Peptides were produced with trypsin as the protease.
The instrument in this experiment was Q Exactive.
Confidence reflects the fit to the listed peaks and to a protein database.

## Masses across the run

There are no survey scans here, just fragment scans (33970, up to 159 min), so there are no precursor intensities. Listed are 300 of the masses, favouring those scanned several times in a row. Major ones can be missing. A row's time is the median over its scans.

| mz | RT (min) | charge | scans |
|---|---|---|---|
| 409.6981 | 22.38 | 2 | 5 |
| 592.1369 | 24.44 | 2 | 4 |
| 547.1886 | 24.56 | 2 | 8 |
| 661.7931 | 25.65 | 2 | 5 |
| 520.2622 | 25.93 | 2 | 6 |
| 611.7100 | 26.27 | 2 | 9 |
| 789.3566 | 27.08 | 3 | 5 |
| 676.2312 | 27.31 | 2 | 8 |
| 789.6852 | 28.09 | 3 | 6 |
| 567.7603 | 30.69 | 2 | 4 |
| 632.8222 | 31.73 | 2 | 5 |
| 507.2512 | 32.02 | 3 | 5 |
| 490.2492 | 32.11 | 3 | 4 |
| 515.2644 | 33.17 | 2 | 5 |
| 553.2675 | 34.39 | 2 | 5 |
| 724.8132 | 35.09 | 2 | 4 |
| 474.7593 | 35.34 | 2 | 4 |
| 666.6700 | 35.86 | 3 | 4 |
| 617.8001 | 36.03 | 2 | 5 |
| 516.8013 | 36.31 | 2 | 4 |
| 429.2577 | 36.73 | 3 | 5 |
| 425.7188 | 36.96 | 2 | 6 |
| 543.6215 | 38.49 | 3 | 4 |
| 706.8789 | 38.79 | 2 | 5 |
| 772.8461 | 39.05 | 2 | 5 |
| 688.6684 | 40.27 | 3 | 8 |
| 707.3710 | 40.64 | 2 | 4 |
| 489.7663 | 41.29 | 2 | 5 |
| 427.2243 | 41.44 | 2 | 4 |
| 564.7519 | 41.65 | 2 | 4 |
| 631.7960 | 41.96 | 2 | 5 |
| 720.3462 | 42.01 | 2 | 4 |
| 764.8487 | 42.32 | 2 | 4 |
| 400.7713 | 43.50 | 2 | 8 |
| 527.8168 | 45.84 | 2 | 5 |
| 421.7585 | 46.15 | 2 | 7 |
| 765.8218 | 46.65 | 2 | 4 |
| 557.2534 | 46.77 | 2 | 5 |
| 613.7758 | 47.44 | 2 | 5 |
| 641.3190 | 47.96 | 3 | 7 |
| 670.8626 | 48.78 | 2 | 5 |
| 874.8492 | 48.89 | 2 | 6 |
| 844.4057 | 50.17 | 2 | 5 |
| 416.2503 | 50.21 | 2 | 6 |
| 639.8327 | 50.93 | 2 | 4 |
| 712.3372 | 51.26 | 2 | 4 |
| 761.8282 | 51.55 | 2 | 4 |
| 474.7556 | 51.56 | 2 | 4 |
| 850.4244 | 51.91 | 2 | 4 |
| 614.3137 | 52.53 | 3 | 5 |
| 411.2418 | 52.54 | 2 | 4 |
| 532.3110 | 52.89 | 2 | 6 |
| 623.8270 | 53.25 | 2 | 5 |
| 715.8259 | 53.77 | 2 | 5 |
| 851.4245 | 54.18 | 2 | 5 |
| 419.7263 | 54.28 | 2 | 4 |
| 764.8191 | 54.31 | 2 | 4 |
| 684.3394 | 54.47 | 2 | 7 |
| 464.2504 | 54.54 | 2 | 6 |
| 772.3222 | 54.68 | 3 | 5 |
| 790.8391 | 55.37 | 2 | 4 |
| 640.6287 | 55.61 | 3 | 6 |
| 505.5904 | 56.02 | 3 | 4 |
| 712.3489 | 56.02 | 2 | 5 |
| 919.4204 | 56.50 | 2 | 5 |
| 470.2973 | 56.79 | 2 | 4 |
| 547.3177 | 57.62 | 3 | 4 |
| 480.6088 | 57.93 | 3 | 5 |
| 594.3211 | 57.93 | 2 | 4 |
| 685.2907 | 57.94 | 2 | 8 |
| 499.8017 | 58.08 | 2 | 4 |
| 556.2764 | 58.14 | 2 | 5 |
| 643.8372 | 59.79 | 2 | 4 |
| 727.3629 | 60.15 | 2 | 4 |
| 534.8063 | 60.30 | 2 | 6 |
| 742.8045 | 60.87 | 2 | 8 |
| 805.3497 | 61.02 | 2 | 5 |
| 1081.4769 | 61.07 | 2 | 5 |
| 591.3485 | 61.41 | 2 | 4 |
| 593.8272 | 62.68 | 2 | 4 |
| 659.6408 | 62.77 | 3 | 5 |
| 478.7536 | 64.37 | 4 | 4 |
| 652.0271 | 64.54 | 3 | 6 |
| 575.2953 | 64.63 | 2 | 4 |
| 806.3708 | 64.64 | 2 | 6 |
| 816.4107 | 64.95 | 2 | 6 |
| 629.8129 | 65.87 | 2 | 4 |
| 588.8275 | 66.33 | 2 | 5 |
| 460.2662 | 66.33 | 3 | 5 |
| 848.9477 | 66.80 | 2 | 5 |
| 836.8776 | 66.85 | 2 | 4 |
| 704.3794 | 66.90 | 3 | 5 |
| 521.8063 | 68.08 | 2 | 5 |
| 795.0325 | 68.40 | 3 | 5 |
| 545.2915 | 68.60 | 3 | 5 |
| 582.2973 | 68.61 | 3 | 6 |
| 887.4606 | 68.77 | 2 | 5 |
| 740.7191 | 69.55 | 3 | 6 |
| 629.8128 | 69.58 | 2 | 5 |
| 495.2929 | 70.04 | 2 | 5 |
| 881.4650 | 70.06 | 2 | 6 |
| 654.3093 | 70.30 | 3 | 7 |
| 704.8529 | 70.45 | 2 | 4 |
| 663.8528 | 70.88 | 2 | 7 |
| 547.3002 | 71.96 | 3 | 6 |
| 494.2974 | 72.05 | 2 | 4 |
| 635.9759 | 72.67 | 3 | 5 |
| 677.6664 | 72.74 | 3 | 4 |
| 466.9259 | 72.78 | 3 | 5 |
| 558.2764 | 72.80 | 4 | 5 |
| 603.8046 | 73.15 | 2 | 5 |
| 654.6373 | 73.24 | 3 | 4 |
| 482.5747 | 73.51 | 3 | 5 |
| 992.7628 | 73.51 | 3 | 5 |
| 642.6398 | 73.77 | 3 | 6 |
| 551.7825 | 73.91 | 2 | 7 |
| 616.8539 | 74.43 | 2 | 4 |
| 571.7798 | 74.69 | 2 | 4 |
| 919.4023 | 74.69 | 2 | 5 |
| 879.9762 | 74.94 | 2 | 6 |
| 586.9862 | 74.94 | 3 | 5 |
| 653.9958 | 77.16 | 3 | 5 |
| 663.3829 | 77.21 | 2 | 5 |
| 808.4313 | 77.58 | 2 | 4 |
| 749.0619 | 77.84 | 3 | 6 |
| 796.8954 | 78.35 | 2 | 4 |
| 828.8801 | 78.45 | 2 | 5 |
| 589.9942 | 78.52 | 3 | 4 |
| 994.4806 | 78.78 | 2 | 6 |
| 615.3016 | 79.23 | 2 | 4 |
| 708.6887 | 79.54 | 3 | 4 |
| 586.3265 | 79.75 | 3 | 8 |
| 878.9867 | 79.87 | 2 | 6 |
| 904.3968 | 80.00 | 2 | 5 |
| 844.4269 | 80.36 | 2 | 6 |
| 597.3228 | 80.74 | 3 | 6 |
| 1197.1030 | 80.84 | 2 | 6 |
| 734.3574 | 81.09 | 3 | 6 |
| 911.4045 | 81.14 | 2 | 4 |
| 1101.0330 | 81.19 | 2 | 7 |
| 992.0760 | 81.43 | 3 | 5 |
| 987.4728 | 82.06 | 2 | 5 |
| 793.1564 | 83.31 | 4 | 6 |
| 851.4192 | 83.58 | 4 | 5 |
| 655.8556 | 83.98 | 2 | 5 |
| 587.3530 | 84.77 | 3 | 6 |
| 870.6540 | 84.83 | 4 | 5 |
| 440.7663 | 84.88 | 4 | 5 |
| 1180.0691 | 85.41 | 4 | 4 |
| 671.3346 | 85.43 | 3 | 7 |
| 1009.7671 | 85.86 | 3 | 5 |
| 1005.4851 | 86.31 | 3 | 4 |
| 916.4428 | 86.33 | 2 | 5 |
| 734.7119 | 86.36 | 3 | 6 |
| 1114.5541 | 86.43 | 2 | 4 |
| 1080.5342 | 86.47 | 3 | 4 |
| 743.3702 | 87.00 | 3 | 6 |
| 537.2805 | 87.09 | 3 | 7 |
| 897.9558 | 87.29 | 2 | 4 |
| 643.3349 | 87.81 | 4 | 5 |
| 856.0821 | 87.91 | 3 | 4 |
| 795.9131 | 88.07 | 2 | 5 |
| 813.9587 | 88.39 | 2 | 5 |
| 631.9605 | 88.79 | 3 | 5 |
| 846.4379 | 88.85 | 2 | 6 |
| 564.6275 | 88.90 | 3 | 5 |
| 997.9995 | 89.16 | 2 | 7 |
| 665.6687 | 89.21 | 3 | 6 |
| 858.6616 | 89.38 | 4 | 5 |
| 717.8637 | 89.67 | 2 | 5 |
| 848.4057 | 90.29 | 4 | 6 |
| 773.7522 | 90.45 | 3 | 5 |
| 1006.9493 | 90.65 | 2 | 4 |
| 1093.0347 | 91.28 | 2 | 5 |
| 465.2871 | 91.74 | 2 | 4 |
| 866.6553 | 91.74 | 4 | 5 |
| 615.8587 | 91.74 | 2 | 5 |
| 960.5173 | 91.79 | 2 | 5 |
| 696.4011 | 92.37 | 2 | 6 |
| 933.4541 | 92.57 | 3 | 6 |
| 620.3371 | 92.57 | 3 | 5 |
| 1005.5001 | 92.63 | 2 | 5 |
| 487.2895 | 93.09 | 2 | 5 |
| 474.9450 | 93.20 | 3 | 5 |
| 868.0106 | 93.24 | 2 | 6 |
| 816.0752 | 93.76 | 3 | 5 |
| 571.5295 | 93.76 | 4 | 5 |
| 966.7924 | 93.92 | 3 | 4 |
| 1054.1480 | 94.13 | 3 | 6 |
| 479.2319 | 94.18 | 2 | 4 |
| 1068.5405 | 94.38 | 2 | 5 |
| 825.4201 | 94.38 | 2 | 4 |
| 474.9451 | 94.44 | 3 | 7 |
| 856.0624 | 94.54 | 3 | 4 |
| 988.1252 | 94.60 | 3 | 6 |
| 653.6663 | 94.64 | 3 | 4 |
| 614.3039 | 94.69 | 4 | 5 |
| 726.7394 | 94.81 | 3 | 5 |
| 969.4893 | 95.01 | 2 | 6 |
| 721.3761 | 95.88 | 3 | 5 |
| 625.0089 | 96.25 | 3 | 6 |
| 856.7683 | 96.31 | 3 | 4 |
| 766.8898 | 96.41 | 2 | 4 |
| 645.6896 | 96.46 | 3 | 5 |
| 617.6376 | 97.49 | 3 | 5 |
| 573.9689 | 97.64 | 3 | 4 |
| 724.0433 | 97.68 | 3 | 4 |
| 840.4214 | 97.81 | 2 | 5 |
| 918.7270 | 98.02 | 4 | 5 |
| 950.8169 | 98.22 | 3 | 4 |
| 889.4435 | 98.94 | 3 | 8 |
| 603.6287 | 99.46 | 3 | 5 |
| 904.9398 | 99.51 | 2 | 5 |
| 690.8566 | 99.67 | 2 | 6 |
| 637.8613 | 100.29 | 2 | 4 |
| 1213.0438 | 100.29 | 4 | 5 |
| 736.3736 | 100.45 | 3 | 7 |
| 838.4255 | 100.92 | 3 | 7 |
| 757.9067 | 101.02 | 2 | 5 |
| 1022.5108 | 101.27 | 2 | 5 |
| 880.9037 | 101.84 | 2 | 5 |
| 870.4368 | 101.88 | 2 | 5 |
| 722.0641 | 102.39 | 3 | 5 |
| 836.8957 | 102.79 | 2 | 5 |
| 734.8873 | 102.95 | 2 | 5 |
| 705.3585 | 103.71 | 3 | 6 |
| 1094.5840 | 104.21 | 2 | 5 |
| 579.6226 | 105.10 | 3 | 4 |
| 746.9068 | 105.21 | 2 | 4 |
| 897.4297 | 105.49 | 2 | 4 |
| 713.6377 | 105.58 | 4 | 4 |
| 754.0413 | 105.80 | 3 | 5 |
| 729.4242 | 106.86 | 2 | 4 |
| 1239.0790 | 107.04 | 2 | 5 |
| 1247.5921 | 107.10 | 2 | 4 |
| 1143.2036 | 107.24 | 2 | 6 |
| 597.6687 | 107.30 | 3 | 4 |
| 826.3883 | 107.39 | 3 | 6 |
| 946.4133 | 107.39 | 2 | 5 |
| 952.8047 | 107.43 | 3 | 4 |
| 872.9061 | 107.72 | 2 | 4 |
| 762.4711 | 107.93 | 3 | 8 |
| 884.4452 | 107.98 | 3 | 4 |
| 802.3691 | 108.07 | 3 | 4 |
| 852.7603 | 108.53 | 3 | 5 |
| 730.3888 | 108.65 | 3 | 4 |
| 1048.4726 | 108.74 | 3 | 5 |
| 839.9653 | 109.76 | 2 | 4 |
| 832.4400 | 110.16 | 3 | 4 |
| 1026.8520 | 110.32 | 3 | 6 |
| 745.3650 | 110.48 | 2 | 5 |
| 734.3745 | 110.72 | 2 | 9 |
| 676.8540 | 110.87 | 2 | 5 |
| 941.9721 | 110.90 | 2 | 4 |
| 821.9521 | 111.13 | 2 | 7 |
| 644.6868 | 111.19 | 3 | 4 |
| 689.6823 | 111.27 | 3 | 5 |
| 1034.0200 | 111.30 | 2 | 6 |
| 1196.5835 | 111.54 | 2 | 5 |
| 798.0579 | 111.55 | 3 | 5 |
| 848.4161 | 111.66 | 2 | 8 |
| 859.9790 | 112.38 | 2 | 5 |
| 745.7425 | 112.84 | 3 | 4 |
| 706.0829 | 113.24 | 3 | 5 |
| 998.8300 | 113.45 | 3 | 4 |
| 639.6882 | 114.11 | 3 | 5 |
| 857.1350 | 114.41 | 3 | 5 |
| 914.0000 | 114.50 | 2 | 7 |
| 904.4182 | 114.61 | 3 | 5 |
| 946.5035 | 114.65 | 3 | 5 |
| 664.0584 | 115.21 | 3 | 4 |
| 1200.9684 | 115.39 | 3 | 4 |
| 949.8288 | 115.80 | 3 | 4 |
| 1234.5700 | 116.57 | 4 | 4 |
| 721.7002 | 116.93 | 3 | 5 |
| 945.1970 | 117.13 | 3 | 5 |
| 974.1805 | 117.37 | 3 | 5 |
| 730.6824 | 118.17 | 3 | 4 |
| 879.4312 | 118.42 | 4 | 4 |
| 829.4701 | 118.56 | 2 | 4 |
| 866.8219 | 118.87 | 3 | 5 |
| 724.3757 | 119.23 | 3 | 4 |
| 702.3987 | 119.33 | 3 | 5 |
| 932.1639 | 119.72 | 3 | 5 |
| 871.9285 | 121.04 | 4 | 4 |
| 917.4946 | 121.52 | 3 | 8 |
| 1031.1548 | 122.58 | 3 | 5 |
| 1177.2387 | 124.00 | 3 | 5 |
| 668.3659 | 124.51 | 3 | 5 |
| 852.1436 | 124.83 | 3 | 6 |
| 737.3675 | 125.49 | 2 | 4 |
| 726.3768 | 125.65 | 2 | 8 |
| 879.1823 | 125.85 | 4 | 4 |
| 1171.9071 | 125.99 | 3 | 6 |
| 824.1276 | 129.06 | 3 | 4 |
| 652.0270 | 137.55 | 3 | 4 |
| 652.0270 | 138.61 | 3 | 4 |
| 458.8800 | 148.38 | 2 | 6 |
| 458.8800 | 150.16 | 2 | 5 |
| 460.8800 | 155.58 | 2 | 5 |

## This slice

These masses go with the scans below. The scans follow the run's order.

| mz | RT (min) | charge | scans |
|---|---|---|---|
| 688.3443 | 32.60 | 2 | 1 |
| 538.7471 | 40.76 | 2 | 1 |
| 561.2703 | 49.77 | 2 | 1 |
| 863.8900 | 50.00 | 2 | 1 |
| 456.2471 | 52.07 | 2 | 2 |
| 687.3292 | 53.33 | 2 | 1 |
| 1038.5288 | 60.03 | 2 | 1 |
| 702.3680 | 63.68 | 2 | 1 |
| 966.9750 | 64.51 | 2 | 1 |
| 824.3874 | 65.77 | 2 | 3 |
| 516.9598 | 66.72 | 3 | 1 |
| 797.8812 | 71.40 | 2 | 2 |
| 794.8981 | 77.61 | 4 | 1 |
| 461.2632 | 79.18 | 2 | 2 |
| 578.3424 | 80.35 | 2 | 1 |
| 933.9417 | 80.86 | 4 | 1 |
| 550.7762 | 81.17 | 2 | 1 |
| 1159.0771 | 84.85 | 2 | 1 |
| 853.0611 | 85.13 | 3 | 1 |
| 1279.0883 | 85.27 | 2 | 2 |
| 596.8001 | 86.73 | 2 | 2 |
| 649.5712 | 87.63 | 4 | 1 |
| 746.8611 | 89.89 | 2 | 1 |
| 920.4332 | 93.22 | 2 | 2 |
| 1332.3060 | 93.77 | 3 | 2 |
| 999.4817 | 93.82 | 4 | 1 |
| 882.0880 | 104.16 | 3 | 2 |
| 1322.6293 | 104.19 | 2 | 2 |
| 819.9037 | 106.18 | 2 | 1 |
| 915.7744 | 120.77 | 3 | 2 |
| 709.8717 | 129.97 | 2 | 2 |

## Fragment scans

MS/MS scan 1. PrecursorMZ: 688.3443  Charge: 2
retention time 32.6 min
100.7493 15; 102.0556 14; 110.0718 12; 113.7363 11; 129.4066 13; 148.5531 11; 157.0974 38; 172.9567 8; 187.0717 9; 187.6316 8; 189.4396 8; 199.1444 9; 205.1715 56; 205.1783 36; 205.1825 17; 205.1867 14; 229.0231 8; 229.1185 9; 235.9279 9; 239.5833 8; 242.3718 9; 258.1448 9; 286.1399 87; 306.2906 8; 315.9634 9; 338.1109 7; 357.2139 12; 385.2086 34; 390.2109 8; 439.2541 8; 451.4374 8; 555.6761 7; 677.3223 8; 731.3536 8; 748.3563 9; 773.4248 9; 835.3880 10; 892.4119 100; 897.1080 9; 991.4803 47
Fragment matches: y4 at 390.2109, y7 at 677.3223, y8 at 748.3563, y9 at 835.3880, y10 at 892.4119, y11 at 991.4803, b2 at 157.0974, b3 at 286.1399, b4 at 385.2086, a3 at 258.1448, a4 at 357.2139, internal GE at 187.0717, internal VV at 199.1444, internal EV at 229.1185, immonium E at 102.0556
Rank 1: VGEVVGSAGTEGASR
Estimated confidence: secure

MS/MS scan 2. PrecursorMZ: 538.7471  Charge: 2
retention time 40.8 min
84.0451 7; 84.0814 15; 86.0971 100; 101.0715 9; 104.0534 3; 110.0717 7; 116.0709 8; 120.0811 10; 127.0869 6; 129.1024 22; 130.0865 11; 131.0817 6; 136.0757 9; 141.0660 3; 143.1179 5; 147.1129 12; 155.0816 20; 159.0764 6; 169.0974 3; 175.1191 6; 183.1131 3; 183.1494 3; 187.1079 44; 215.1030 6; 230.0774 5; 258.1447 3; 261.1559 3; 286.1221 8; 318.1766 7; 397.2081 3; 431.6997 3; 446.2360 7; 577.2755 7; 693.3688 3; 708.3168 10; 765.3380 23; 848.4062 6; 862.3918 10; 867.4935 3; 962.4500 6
Fragment matches: y1 at 147.1129, y3 at 261.1559, y4 at 318.1766, y5 at 446.2360, y6 at 577.2755, y7 at 708.3168, y8 at 765.3380, y9 at 862.3918, y9++ at 431.6997, b2 at 215.1030, y1-H2O at 129.1024, y1-NH3 at 130.0865, a2 at 187.1079, internal PGM at 286.1221, immonium Q-NH3 at 84.0451, immonium K-NH3 at 84.0814, immonium Q at 101.0715, immonium M at 104.0534
Rank 1: DVPGMMQGGGK
Estimated confidence: secure

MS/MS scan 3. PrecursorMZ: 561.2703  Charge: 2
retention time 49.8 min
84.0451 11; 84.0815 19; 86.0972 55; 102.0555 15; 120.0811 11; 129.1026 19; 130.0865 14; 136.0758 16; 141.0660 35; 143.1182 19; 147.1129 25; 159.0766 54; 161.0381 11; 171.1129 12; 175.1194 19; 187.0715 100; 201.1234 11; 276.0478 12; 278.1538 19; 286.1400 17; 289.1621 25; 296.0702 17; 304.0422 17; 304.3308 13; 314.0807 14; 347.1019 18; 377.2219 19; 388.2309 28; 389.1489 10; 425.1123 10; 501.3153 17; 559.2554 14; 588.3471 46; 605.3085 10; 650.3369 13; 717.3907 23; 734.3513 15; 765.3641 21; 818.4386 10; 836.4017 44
Fragment matches: y1 at 147.1129, y2 at 278.1538, y3 at 377.2219, y5 at 650.3369, y6 at 765.3641, y7 at 836.4017, b2 at 187.0715, b3 at 286.1400, y1-H2O at 129.1026, y1-NH3 at 130.0865, a2 at 159.0766, internal VA-CO at 143.1182, internal VA at 171.1129, internal ADC(+57.02) at 347.1019, internal DC(+57.02)I at 389.1489, immonium E-H2O at 84.0451, immonium K-NH3 at 84.0815, immonium L/I at 86.0972, immonium E at 102.0555
Rank 1: GEVADC(+57.02)IVMK
Estimated confidence: secure

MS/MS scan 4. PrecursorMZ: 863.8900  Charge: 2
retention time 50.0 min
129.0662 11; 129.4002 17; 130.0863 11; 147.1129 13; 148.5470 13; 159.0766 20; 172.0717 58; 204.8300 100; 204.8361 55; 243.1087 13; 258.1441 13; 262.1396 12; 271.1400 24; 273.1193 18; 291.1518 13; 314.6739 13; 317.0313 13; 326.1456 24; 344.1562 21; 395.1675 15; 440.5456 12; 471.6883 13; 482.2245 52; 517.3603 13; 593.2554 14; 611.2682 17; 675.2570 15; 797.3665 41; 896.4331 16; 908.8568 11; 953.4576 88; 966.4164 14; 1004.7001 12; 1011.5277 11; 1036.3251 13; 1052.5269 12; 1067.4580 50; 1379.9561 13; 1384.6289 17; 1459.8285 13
Fragment matches: y1 at 147.1129, y2 at 262.1396, y4 at 482.2245, y5 at 611.2682, y7 at 797.3665, y8 at 896.4331, y9 at 953.4576, y10 at 1052.5269, b2 at 159.0766, b4 at 273.1193, b5 at 344.1562, b8 at 675.2570, y1-NH3 at 130.0863, y5-H2O at 593.2554, b5-H2O at 326.1456, internal GA at 129.0662, internal GGG at 172.0717, internal GGGA at 243.1087
Rank 1: TGGGASEDVGVSVEGYDK
Estimated confidence: secure

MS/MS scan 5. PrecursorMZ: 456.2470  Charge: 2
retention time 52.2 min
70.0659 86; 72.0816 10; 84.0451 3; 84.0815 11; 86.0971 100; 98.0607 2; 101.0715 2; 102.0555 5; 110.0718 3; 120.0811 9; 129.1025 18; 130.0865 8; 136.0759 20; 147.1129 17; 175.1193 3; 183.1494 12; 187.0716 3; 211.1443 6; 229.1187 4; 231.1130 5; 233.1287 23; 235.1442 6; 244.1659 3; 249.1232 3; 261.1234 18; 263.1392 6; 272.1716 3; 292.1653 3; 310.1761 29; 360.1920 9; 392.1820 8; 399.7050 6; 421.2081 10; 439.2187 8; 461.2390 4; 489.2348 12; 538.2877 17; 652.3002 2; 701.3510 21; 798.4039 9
Fragment matches: y1 at 147.1129, y2 at 310.1761, y3 at 439.2187, y4 at 538.2877, y5 at 701.3510, y6 at 798.4039, y6++ at 399.7050, b2 at 211.1443, y1-H2O at 129.1025, y1-NH3 at 130.0865, y2-H2O at 292.1653, y3-H2O at 421.2081, a2 at 183.1494, internal VE at 229.1187, internal PY-CO at 233.1287, internal YV-CO at 235.1442, internal PY at 261.1234, internal YV at 263.1392, internal PYV at 360.1920, internal YVE at 392.1820, internal PYVE at 489.2348, internal PYVEY at 652.3002, immonium P at 70.0659, immonium V at 72.0816, immonium E-H2O at 84.0451, immonium K-NH3 at 84.0815, immonium L/I at 86.0971, immonium E at 102.0555, immonium Y at 136.0759
Rank 1: LPYVEYK
Estimated confidence: secure

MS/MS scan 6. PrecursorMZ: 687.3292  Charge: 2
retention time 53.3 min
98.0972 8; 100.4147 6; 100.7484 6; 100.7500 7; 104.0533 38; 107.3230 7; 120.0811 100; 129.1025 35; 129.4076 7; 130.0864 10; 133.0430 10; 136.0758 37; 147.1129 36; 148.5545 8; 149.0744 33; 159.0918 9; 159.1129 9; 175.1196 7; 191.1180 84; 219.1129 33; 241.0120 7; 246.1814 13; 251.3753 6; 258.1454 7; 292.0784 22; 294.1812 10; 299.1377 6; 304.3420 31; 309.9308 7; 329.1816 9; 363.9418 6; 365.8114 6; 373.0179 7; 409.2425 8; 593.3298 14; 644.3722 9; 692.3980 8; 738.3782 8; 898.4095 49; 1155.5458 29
Fragment matches: y1 at 147.1129, y2 at 246.1814, y3 at 409.2425, y6 at 738.3782, y7 at 898.4095, y10 at 1155.5458, b2 at 219.1129, y1-H2O at 129.1025, y1-NH3 at 130.0864, a2 at 191.1180, internal SGI at 258.1454, immonium F at 120.0811, immonium C(cam) at 133.0430, immonium Y at 136.0758
Rank 1: AFSGIC(+57.02)NTNYVK
Estimated confidence: secure

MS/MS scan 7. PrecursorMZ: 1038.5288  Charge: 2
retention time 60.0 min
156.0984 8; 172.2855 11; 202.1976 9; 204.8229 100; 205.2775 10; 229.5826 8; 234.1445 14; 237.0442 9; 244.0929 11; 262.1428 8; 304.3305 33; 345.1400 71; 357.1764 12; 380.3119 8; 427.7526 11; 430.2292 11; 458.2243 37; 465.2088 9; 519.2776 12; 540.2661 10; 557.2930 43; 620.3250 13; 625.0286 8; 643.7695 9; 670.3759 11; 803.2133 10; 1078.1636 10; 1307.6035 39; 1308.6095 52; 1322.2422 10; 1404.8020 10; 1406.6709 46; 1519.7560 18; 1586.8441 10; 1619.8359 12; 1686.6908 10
Fragment matches: y2 at 234.1445, y5 at 519.2776, y6 at 620.3250, y13 at 1307.6035, y14 at 1406.6709, y15 at 1519.7560, b3 at 345.1400, b4 at 458.2243, b5 at 557.2930, b6 at 670.3759, b5-NH3 at 540.2661, a4 at 430.2292, internal DQ at 244.0929, internal DQI at 357.1764, y13 isotope at 1308.6095
Rank 1: TDQIVIVGDQSSNVTGEVSK
Estimated confidence: probable

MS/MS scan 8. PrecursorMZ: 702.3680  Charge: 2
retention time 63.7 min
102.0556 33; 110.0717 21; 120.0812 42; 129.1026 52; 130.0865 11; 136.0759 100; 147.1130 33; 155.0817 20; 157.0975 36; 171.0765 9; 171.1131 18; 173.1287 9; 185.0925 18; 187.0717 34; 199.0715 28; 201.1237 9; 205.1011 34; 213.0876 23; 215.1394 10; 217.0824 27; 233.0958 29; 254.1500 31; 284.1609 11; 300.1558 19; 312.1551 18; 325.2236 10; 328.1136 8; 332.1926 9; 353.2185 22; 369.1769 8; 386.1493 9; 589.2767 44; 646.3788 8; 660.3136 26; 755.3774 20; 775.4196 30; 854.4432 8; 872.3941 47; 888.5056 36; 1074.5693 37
Fragment matches: y1 at 147.1130, y6 at 646.3788, y7 at 775.4196, y8 at 888.5056, y10 at 1074.5693, b2 at 217.0824, y1-H2O at 129.1026, y1-NH3 at 130.0865, b2-H2O at 199.0715, b3-H2O at 312.1551, b4-H2O at 369.1769, a1 at 102.0556, internal IGE at 300.1558
Rank 1: ESIGEIEEATVVK
Estimated confidence: secure

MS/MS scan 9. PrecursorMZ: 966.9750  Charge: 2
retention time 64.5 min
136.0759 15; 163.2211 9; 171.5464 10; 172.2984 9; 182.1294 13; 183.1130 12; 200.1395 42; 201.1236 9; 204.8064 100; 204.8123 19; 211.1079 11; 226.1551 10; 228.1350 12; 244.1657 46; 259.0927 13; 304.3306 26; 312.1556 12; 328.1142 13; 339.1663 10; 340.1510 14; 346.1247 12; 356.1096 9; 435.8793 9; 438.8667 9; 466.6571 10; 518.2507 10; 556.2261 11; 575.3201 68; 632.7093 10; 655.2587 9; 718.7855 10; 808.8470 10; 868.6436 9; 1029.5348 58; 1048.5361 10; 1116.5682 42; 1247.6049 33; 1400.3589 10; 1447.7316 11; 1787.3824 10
Fragment matches: y2 at 244.1657, y5 at 575.3201, y10 at 1029.5348, y11 at 1116.5682, y12 at 1247.6049, y14 at 1447.7316, b2 at 228.1350, y2-H2O at 226.1551, b2-NH3 at 211.1079, b3-H2O at 339.1663, b3-NH3 at 340.1510, b5-NH3 at 556.2261, a2 at 200.1395, internal SI-H2O at 183.1130, internal SI at 201.1236, internal EE at 259.0927, internal EES-H2O at 328.1142, internal EES at 346.1247
Rank 1: QVEESIMSPTAGQPSFPK
Estimated confidence: probable

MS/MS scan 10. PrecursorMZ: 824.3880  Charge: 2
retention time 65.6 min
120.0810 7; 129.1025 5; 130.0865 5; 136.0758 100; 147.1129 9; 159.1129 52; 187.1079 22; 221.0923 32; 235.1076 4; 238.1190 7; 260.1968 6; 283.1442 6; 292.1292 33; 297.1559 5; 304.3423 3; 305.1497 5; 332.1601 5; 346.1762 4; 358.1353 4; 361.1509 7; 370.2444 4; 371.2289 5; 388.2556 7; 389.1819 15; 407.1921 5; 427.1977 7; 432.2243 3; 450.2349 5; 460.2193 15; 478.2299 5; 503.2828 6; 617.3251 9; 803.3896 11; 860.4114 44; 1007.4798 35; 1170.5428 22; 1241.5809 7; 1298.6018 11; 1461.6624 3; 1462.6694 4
Fragment matches: y1 at 147.1129, y2 at 260.1968, y3 at 388.2556, y4 at 503.2828, y5 at 617.3251, y7 at 803.3896, y8 at 860.4114, y9 at 1007.4798, y10 at 1170.5428, y11 at 1241.5809, y12 at 1298.6018, y13 at 1461.6624, b2 at 187.1079, b4 at 407.1921, b5 at 478.2299, y1-H2O at 129.1025, y1-NH3 at 130.0865, y3-H2O at 370.2444, y3-NH3 at 371.2289, b3-H2O at 332.1601, b4-H2O at 389.1819, b5-H2O at 460.2193, a2 at 159.1129, a5 at 450.2349, internal YG at 221.0923, internal AY at 235.1076, internal YGA at 292.1292, internal NDQ at 358.1353, immonium F at 120.0810, immonium Y at 136.0758, y13 isotope at 1462.6694
Rank 1: SVYGAYFGGENDQLK
Estimated confidence: secure

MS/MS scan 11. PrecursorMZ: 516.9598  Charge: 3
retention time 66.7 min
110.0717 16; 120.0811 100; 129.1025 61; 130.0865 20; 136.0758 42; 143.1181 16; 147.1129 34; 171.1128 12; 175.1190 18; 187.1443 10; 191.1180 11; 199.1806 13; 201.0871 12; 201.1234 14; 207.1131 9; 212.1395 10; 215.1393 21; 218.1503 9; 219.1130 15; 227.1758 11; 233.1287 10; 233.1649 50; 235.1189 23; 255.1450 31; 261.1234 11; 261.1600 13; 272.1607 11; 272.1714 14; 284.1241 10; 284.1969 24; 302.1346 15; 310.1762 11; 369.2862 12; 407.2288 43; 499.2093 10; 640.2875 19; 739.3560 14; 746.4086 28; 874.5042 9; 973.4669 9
Fragment matches: y1 at 147.1129, y2 at 310.1762, y3 at 407.2288, y6 at 746.4086, y7 at 874.5042, b2 at 261.1600, y1-H2O at 129.1025, y1-NH3 at 130.0865, a2 at 233.1649, internal TL-CO at 187.1443, internal FA-CO at 191.1180, internal AE at 201.0871, internal TL at 215.1393, internal FA at 219.1130, internal PY-CO at 233.1287, internal PY at 261.1234, internal AET-H2O at 284.1241, internal AET at 302.1346, immonium F at 120.0811, immonium Y at 136.0758
Rank 1: IFAETLKPEIPYK
Estimated confidence: secure

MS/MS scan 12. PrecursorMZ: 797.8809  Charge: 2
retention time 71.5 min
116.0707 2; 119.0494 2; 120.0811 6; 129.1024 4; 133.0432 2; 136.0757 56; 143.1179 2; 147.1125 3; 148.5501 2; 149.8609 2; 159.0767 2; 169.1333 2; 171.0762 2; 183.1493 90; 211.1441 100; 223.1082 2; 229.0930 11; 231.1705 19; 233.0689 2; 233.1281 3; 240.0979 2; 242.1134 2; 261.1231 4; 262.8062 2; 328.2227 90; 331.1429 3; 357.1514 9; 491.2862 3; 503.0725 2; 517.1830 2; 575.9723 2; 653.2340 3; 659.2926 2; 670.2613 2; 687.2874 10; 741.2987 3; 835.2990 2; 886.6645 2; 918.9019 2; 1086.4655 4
Fragment matches: y2 at 231.1705, y3 at 328.2227, y4 at 491.2862, b2 at 229.0930, b3 at 357.1514, b4 at 517.1830, b6 at 687.2874, b6-NH3 at 670.2613, b7-NH3 at 741.2987, b11-H2O at 1086.4655, a6 at 659.2926, internal SA at 159.0767, internal PL-CO at 183.1493, internal PL at 211.1441, internal YP-CO at 233.1281, internal YP at 261.1231, internal C(+57.02)GI at 331.1429, immonium C(cam) at 133.0432, immonium Y at 136.0757
Rank 1: NNQC(+57.02)GIATSASYPLV
Estimated confidence: secure

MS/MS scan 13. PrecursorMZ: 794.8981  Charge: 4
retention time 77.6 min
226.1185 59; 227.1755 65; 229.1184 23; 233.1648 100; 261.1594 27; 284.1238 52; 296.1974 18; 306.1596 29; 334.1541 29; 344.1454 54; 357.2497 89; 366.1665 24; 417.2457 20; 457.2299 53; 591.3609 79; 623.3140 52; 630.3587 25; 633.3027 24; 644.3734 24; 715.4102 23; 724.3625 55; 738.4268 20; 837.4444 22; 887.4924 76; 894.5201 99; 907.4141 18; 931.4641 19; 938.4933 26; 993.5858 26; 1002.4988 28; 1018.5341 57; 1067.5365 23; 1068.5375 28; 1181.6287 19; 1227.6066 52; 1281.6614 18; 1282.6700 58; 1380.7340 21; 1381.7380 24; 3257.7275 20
Fragment matches: y3 at 357.2497, y5 at 591.3609, y6 at 738.4268, y8 at 894.5201, y9 at 993.5858, b6-NH3++ at 306.1596
Rank 1: RLGTAEIEDAMDSHDAVAETAVVGFPHPIK
Estimated confidence: uncertain
Looks chimeric with: ILHEAEGHIVTLETLTGEVYR (3+, m/z 794.09): b2 at 227.1755, y5 at 623.3140, y6 at 724.3625, y7 at 837.4444, y8 at 938.4933, y9 at 1067.5365, y11 at 1281.6614, y12 at 1380.7340

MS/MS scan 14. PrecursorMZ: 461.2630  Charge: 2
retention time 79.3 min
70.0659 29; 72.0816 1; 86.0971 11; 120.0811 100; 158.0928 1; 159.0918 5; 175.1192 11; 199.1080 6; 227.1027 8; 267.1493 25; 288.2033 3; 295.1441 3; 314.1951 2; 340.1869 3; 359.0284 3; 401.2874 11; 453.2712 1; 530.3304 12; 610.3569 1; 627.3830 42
Fragment matches: y1 at 175.1192, y2 at 288.2033, y3 at 401.2874, y4 at 530.3304, y5 at 627.3830, y5++ at 314.1951, b2 at 295.1441, y1-NH3 at 158.0928, y5-NH3 at 610.3569, a2 at 267.1493, internal PE-CO at 199.1080, internal PE at 227.1027, internal PEL at 340.1869, internal PELL at 453.2712, immonium P at 70.0659, immonium L/I at 86.0971, immonium F at 120.0811
Rank 1: FFPELLR
Estimated confidence: secure

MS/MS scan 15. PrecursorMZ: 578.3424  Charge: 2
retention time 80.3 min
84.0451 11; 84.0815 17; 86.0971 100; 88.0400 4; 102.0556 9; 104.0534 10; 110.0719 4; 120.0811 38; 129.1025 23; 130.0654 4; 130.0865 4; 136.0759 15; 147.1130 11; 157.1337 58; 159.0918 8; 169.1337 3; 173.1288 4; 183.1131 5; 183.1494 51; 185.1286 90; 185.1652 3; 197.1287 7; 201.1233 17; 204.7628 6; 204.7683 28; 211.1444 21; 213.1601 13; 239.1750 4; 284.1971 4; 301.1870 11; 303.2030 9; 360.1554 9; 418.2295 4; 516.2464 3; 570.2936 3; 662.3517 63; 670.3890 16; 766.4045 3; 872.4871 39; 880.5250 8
Fragment matches: y1 at 147.1130, y3 at 303.2030, y4 at 418.2295, y6 at 662.3517, y8 at 872.4871, b2 at 185.1286, b3 at 284.1971, y1-H2O at 129.1025, y1-NH3 at 130.0865, a2 at 157.1337, internal VP-CO at 169.1337, internal PL-CO at 183.1494, internal IV-CO at 185.1652, internal VP at 197.1287, internal PL at 211.1444, internal IV at 213.1601, internal PFD at 360.1554, internal PFDGV at 516.2464, internal PLPFD at 570.2936, immonium K-NH3 at 84.0815, immonium L/I at 86.0971, immonium D at 88.0400, immonium F at 120.0811
Rank 1: AIVPLPFDGVK
Estimated confidence: secure

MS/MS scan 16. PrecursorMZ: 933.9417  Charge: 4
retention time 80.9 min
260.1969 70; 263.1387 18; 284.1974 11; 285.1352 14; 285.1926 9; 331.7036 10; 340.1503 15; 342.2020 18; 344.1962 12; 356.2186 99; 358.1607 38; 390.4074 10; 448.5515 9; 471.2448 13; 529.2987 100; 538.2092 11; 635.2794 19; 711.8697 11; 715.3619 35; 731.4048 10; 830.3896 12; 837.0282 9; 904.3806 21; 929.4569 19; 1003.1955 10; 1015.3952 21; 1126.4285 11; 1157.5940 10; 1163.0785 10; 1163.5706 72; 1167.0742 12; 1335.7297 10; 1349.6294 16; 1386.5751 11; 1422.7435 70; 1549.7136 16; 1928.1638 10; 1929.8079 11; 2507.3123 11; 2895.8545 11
Fragment matches: y2 at 260.1969, y5 at 529.2987, y7 at 715.3619, y8 at 830.3896, y9 at 929.4569, y11 at 1163.5706, y13 at 1349.6294, y15 at 1549.7136, b3 at 356.2186, internal EVE-H2O at 340.1503, internal LEV at 342.2020, internal PFV at 344.1962, internal EVE at 358.1607, internal LEVE at 471.2448, internal PGMHD at 538.2092, internal PHVDGE at 635.2794
Rank 1: LLEVEIEPGMHDGQEYPFVAEGEPHVDGEPGDLK
Estimated confidence: probable

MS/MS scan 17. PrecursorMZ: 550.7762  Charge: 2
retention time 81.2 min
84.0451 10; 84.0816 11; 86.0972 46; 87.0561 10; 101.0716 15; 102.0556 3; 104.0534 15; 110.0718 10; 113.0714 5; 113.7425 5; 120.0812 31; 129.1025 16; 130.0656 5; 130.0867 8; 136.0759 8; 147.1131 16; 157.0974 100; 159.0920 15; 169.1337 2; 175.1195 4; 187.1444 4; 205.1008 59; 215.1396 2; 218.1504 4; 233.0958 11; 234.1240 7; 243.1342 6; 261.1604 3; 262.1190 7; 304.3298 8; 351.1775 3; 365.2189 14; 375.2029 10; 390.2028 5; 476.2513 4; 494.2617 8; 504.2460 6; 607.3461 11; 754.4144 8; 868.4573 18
Fragment matches: y1 at 147.1131, y2 at 218.1504, y3 at 365.2189, y4 at 494.2617, y5 at 607.3461, y6 at 754.4144, y7 at 868.4573, b2 at 233.0958, y1-H2O at 129.1025, y1-NH3 at 130.0867, y4-H2O at 476.2513, a2 at 205.1008, internal LE-CO at 215.1396, internal NF-CO at 234.1240, internal LE at 243.1342, internal FL at 261.1604, internal NF at 262.1190, internal NFL at 375.2029, internal FLE at 390.2028, internal NFLE at 504.2460, immonium E-H2O at 84.0451, immonium K-NH3 at 84.0816, immonium L/I at 86.0972, immonium N at 87.0561, immonium E at 102.0556, immonium M at 104.0534, immonium F at 120.0812
Rank 1: TMNFLEFAK
Estimated confidence: secure

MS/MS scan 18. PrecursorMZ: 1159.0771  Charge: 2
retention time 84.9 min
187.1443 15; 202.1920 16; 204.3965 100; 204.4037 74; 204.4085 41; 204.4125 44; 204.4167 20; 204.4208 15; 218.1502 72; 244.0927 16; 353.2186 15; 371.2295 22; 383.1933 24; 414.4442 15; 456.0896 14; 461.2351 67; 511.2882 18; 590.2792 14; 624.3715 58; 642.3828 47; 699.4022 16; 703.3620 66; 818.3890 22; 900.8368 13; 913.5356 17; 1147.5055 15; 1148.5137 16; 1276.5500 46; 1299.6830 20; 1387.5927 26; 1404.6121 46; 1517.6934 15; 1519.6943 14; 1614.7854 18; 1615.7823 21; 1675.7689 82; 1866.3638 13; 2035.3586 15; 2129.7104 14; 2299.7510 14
Fragment matches: y2 at 218.1502, y4 at 461.2351, y5 at 590.2792, y6 at 703.3620, y7 at 818.3890, y10 at 1147.5055, y11 at 1276.5500, y12 at 1404.6121, y13 at 1517.6934, y15 at 1675.7689, b3 at 371.2295, b6 at 642.3828, b7 at 699.4022, b9 at 913.5356, b12 at 1299.6830, b15 at 1614.7854, y12-NH3 at 1387.5927, b3-H2O at 353.2186, b5-H2O at 511.2882, b6-H2O at 624.3715, internal EN at 244.0927, y10 isotope at 1148.5137, b15 isotope at 1615.7823
Rank 1: KLEGTIGTLQEEAEDLENEAK
Estimated confidence: secure

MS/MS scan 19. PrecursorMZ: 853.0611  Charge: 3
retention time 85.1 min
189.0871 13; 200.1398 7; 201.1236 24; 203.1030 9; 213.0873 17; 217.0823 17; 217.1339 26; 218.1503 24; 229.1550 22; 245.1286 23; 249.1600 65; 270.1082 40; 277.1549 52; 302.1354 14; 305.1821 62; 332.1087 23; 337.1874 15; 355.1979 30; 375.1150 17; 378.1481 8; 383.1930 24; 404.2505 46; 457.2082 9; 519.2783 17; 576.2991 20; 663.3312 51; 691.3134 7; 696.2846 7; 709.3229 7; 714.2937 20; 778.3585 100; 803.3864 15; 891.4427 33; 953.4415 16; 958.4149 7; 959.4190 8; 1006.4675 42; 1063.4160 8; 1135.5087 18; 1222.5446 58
Fragment matches: y2 at 218.1503, y3 at 305.1821, y4 at 404.2505, y5 at 519.2783, y6 at 576.2991, y7 at 663.3312, y8 at 778.3585, y9 at 891.4427, y10 at 1006.4675, y11 at 1135.5087, b2 at 277.1549, b6 at 709.3229, b8 at 953.4415, b11 at 1222.5446, y2-H2O at 200.1398, y2-NH3 at 201.1236, b6-H2O at 691.3134, a2 at 249.1600, internal SE-CO at 189.0871, internal PD at 213.0873, internal SE at 217.0823, internal PF-CO at 217.1339, internal PF at 245.1286, internal PDG at 270.1082, internal TAE at 302.1354, internal SED at 332.1087, internal DSGD at 375.1150, internal PDGL at 383.1930, internal PFPD at 457.2082
Rank 1: LYMTAEPFPDGLSEDIDSGDVSAK
Estimated confidence: secure

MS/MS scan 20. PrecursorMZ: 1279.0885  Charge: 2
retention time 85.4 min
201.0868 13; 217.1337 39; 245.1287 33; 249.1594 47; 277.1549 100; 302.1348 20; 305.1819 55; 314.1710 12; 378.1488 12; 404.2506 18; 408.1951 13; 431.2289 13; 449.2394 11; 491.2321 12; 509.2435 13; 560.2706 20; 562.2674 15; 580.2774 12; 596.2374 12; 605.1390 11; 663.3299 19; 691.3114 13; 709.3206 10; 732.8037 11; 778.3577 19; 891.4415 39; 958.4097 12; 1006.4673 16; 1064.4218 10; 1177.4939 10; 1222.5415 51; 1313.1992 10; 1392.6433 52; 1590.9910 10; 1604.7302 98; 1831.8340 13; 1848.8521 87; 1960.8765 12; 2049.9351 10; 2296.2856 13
Same neutral mass as scan 19, at another charge and at about the same time. Shared peaks include that scan's b6, b11, y3, y4, y7, y8, y9 and y10.
Fragment matches: y3 at 305.1819, y4 at 404.2506, y7 at 663.3299, y8 at 778.3577, y9 at 891.4415, y10 at 1006.4673, y14 at 1392.6433, y16 at 1604.7302, y18 at 1848.8521, b2 at 277.1549, b3 at 408.1951, b4 at 509.2435, b5 at 580.2774, b6 at 709.3206, b11 at 1222.5415, y18-NH3 at 1831.8340, y19-NH3 at 1960.8765, b4-H2O at 491.2321, b5-H2O at 562.2674, b6-H2O at 691.3114, a2 at 249.1594, internal AE at 201.0868, internal PF-CO at 217.1337, internal PF at 245.1287, internal TAE at 302.1348
Rank 1: LYMTAEPFPDGLSEDIDSGDVSAK
Estimated confidence: secure

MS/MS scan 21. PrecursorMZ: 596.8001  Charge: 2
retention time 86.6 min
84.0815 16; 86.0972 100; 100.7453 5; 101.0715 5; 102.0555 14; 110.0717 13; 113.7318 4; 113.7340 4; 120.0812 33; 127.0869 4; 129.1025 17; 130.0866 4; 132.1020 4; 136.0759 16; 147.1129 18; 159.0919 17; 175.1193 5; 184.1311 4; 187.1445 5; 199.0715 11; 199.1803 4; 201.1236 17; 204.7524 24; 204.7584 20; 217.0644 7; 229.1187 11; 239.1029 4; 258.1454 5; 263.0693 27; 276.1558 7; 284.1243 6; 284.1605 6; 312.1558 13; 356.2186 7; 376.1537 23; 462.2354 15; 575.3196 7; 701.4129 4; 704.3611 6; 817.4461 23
Fragment matches: y1 at 147.1129, y2 at 276.1558, y3 at 462.2354, y4 at 575.3196, y5 at 704.3611, y6 at 817.4461, b2 at 263.0693, b3 at 376.1537, y1-H2O at 129.1025, y1-NH3 at 130.0866, y2-H2O at 258.1454, b2-CH4SO at 199.0715, b3-CH4SO at 312.1558, internal DL-CO at 201.1236, internal DL at 229.1187, internal LLE at 356.2186, immonium K-NH3 at 84.0815, immonium L/I at 86.0972, immonium E at 102.0555, immonium W at 159.0919
Rank 1: M(+15.99)DLLELWEK
Estimated confidence: secure

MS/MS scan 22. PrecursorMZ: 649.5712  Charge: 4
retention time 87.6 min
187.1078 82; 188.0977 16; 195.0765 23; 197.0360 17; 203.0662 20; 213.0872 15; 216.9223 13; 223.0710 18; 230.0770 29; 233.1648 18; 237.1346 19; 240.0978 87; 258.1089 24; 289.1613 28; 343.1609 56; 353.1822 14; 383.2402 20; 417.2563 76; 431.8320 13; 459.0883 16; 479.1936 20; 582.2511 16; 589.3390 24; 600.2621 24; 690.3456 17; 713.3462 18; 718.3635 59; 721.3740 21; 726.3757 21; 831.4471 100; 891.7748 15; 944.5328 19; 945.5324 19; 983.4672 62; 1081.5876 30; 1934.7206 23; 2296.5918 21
Fragment matches: y3 at 417.2563, y5 at 718.3635, y6 at 831.4471, y7 at 944.5328, y8 at 1081.5876, b2 at 258.1089, b5 at 600.2621, b6 at 713.3462, b2-H2O at 240.0978, b3-H2O at 353.1822, b5-H2O at 582.2511, internal DN at 230.0770, internal VH at 237.1346, internal LDN at 343.1609, y7 isotope at 945.5324
Rank 1: EQLDNLETGWNDVHILWDNRK
Estimated confidence: probable

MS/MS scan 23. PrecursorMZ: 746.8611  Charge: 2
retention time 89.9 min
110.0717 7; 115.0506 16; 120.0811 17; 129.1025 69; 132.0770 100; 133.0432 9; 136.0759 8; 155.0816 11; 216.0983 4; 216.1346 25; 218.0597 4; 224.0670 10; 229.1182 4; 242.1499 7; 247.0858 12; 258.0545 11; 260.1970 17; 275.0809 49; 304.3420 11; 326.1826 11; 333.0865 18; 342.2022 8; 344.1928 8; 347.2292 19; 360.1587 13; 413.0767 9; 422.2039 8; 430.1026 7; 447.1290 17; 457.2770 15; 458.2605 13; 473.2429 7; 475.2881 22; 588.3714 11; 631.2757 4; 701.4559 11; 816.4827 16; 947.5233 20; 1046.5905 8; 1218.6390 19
Fragment matches: none
Rank 1: no peptide assigned

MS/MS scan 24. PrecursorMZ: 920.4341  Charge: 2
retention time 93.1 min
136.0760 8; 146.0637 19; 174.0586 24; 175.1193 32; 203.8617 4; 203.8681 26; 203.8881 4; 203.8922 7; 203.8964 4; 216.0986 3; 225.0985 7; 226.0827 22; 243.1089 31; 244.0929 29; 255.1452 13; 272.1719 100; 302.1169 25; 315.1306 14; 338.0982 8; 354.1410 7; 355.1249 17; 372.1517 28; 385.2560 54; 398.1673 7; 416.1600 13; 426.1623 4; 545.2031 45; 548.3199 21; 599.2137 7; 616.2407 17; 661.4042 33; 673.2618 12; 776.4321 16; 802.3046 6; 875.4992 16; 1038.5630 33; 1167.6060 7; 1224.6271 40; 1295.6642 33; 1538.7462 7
Fragment matches: y1 at 175.1193, y2 at 272.1719, y3 at 385.2560, y4 at 548.3199, y5 at 661.4042, y6 at 776.4321, y7 at 875.4992, y8 at 1038.5630, y9 at 1167.6060, y10 at 1224.6271, y11 at 1295.6642, y13 at 1538.7462, b1 at 174.0586, b2 at 302.1169, b3 at 416.1600, b4 at 545.2031, b5 at 616.2407, b6 at 673.2618, b7 at 802.3046, y2-NH3 at 255.1452, b5-NH3 at 599.2137, a1 at 146.0637, internal NE-CO at 216.0986, internal NE-H2O at 226.0827, internal QN at 243.1089, internal NE at 244.0929, internal NEA at 315.1306, internal QNE-H2O at 354.1410, internal QNE at 372.1517, immonium Y at 136.0760
Rank 1: (+42.01)-MQNEAGEYVDLYIPR
Estimated confidence: secure

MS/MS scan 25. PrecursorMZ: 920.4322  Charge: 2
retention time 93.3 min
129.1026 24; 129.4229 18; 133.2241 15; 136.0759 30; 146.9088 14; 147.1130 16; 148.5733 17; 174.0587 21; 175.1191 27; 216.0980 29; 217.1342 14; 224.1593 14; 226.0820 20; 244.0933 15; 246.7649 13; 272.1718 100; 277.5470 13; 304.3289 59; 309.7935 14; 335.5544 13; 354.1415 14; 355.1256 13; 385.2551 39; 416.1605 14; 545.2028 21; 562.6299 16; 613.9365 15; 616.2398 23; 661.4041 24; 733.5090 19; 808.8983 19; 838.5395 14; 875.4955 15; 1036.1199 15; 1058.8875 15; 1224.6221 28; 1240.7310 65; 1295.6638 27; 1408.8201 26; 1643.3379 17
The same precursor as scan 24 and at about the same time. Recurring here: scan 24's b5, y1, y2, y3, y5, y7, y10 and y11.
Fragment matches: y1 at 175.1191, y2 at 272.1718, y3 at 385.2551, y5 at 661.4041, y7 at 875.4955, y10 at 1224.6221, y11 at 1295.6638, b1 at 174.0587, b3 at 416.1605, b4 at 545.2028, b5 at 616.2398, immonium Y at 136.0759
Rank 1: (+42.01)-MQNEAGEYVDLYIPR
Estimated confidence: secure

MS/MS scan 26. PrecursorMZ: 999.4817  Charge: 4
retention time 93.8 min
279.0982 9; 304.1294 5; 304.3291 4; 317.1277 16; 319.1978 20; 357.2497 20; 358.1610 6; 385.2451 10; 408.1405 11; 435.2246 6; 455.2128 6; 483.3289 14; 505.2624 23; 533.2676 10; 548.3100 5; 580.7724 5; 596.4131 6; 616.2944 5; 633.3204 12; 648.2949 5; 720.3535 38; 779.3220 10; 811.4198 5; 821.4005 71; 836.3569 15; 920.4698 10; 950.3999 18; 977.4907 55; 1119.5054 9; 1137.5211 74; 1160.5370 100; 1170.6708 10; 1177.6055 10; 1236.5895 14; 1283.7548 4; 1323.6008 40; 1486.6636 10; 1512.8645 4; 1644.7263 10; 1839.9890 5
Fragment matches: y3 at 319.1978, y5 at 505.2624, y6 at 633.3204, y7 at 720.3535, y8 at 821.4005, y9 at 920.4698, y10 at 977.4907, y11 at 1137.5211, y12 at 1236.5895, b4 at 385.2451, b5 at 548.3100, y6-NH3 at 616.2944, y11-H2O at 1119.5054, a4 at 357.2497, internal YD at 279.0982, internal VC(+57.02)G at 317.1277, internal IDE at 358.1610, internal YDE at 408.1405, internal SAIY at 435.2246, internal PIDE at 455.2128
Rank 1: LSAIYGGTYMLDKPIDEIVYDESGQVC(+57.02)GVTSQGETAK
Estimated confidence: probable

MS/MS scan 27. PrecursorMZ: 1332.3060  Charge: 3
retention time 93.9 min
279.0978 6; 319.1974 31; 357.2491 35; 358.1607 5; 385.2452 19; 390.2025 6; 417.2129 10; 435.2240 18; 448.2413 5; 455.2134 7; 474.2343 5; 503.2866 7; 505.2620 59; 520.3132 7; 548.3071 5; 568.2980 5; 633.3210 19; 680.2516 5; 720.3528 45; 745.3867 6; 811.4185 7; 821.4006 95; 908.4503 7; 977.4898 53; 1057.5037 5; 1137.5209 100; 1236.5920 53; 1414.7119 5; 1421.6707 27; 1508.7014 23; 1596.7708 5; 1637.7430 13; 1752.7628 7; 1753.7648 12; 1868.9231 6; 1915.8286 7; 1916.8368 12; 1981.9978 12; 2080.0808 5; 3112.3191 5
Same neutral mass as scan 26, in a different charge state and at about the same time. Recurring here: that scan's y3, y5, y6, y7, y8, y10, y11 and y12.
Fragment matches: y3 at 319.1974, y4 at 448.2413, y5 at 505.2620, y6 at 633.3210, y7 at 720.3528, y8 at 821.4006, y10 at 977.4898, y11 at 1137.5209, y12 at 1236.5920, y14 at 1421.6707, y15 at 1508.7014, y16 at 1637.7430, y17 at 1752.7628, y18 at 1915.8286, b4 at 385.2452, b5 at 548.3071, b10 at 1057.5037, b19 at 2080.0808, b8-H2O at 745.3867, b9-H2O at 908.4503, a4 at 357.2491, a5 at 520.3132, internal YD at 279.0978, internal IDE at 358.1607, internal SAIY at 435.2240, internal PIDE at 455.2134, internal PIDEI at 568.2980, y17 isotope at 1753.7648, y18 isotope at 1916.8368
Rank 1: LSAIYGGTYMLDKPIDEIVYDESGQVC(+57.02)GVTSQGETAK
Estimated confidence: probable

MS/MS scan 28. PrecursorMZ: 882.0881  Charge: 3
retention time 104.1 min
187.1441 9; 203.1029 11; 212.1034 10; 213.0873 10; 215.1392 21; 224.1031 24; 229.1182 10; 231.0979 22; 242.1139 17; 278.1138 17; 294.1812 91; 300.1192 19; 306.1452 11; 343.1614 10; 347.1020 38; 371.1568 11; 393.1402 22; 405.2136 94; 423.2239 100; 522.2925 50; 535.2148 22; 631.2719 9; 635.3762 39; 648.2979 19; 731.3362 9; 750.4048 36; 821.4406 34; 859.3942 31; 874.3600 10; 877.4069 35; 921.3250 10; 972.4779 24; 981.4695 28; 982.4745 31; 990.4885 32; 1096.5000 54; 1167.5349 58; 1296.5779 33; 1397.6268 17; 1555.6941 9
Fragment matches: y2 at 294.1812, y3 at 423.2239, y4 at 522.2925, y5 at 635.3762, y6 at 750.4048, y7 at 821.4406, y8 at 981.4695, y9 at 1096.5000, y10 at 1167.5349, y11 at 1296.5779, y12 at 1397.6268, y14 at 1555.6941, b3 at 306.1452, b5 at 535.2148, b6 at 648.2979, b8 at 877.4069, b9 at 990.4885, y3-H2O at 405.2136, b6-NH3 at 631.2719, b8-H2O at 859.3942, b9-H2O at 972.4779, internal TL-CO at 187.1441, internal TE-CO at 203.1029, internal TE-H2O at 213.0873, internal TL at 215.1392, internal DL at 229.1182, internal TE at 231.0979, internal YN at 278.1138, internal NDL at 343.1614, internal ADC(+57.02) at 347.1020, internal YND at 393.1402, y8 isotope at 982.4745
Rank 1: AAYNDLQTLVASTEADC(+57.02)ADLVEFK
Estimated confidence: secure

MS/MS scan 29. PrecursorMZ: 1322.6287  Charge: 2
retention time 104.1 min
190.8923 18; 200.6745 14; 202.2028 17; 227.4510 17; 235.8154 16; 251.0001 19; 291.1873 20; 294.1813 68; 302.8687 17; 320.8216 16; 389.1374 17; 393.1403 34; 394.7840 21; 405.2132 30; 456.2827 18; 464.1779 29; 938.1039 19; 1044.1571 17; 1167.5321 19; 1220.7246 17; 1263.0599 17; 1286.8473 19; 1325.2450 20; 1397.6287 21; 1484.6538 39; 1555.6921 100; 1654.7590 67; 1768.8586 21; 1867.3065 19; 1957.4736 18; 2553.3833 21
Same neutral mass as scan 28, in a different charge state and at about the same time. Recurring here: that scan's y2, y10, y12 and y14.
Fragment matches: y2 at 294.1813, y10 at 1167.5321, y12 at 1397.6287, y13 at 1484.6538, y14 at 1555.6921, y15 at 1654.7590, y3-H2O at 405.2132, internal YND at 393.1403, internal LQTL at 456.2827, internal AYND at 464.1779
Rank 1: AAYNDLQTLVASTEADC(+57.02)ADLVEFK
Estimated confidence: probable

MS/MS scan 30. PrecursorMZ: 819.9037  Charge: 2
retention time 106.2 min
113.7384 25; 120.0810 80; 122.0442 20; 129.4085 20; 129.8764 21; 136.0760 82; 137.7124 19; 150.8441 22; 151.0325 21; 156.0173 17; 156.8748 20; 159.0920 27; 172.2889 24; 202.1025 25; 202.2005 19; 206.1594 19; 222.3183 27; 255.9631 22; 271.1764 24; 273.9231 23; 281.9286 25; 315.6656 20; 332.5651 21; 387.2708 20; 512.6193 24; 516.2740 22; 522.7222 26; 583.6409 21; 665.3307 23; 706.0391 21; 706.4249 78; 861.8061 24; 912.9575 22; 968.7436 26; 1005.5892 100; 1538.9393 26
Fragment matches: none
Rank 1: none found

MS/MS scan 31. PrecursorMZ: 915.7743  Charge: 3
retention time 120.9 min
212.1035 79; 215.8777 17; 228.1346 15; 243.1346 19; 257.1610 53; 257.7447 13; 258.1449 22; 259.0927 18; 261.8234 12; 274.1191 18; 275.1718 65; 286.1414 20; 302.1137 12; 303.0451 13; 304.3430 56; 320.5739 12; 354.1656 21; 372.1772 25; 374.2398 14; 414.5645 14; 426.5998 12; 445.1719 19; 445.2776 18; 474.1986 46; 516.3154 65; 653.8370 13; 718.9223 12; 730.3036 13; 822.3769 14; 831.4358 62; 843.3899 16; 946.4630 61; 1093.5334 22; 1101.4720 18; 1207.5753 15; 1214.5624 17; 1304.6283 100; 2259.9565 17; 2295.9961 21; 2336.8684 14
Fragment matches: y2 at 275.1718, y3 at 374.2398, y4 at 445.2776, y5 at 516.3154, y7 at 831.4358, y8 at 946.4630, y9 at 1093.5334, y10 at 1207.5753, y11 at 1304.6283, b3 at 286.1414, b6 at 730.3036, b7 at 843.3899, b9 at 1101.4720, b10 at 1214.5624, y2-H2O at 257.1610, a3 at 258.1449, internal NP at 212.1035, internal LN at 228.1346, internal EL at 243.1346, internal EE at 259.0927, internal DW-CO at 274.1191, internal DW at 302.1137, internal EEL-H2O at 354.1656, internal EEL at 372.1772, internal WEE at 445.1719, internal PNFD at 474.1986
Rank 1: GLDWEELEELLNPNFDWEAAVQK
Estimated confidence: secure

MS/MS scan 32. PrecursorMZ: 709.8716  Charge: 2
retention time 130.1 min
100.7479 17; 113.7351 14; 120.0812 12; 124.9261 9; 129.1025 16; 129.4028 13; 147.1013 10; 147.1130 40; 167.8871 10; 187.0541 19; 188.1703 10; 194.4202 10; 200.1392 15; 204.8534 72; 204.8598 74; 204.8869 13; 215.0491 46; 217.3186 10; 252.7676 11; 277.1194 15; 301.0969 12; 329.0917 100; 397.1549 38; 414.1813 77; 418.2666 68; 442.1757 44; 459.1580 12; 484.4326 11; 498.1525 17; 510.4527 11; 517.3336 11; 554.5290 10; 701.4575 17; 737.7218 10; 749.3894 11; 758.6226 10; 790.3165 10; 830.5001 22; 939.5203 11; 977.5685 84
Fragment matches: y1 at 147.1130, y4 at 418.2666, y5 at 517.3336, y7 at 701.4575, y8 at 830.5001, y9 at 977.5685, b2 at 215.0491, b3 at 329.0917, b4 at 442.1757, y1-H2O at 129.1025, a2 at 187.0541, a3 at 301.0969, a4 at 414.1813, internal FE at 277.1194, immonium F at 120.0812
Rank 1: C(+39.99)ANIFEALVGTLK
Estimated confidence: favoured

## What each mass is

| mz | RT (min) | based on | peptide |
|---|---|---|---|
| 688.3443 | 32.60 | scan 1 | VGEVVGSAGTEGASR |
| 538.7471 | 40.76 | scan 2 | DVPGMMQGGGK |
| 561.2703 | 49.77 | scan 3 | GEVADC(+57.02)IVMK |
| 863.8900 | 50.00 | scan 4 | TGGGASEDVGVSVEGYDK |
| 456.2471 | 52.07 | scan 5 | LPYVEYK |
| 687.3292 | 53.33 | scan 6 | AFSGIC(+57.02)NTNYVK |
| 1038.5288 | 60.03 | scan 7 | TDQIVIVGDQSSNVTGEVSK |
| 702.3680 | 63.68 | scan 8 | ESIGEIEEATVVK |
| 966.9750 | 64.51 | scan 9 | QVEESIMSPTAGQPSFPK |
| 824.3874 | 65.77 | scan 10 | SVYGAYFGGENDQLK |
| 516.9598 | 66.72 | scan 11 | IFAETLKPEIPYK |
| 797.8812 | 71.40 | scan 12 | NNQC(+57.02)GIATSASYPLV |
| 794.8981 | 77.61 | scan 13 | RLGTAEIEDAMDSHDAVAETAVVGFPHPIK (uncertain) |
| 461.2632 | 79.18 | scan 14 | FFPELLR |
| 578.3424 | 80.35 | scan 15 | AIVPLPFDGVK |
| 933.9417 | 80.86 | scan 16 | LLEVEIEPGMHDGQEYPFVAEGEPHVDGEPGDLK |
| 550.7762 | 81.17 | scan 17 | TMNFLEFAK |
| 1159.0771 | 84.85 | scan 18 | KLEGTIGTLQEEAEDLENEAK |
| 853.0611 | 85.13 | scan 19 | LYMTAEPFPDGLSEDIDSGDVSAK |
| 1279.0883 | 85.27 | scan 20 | LYMTAEPFPDGLSEDIDSGDVSAK |
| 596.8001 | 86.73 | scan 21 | M(+15.99)DLLELWEK |
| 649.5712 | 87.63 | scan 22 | EQLDNLETGWNDVHILWDNRK |
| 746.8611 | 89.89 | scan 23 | unassigned |
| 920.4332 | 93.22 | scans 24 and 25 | (+42.01)-MQNEAGEYVDLYIPR |
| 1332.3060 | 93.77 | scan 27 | LSAIYGGTYMLDKPIDEIVYDESGQVC(+57.02)GVTSQGETAK |
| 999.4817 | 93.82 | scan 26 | LSAIYGGTYMLDKPIDEIVYDESGQVC(+57.02)GVTSQGETAK |
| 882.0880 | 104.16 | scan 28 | AAYNDLQTLVASTEADC(+57.02)ADLVEFK |
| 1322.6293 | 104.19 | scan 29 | AAYNDLQTLVASTEADC(+57.02)ADLVEFK |
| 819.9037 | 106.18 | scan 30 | unassigned |
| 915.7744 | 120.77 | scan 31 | GLDWEELEELLNPNFDWEAAVQK |
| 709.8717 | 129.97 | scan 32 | C(+39.99)ANIFEALVGTLK (uncertain) |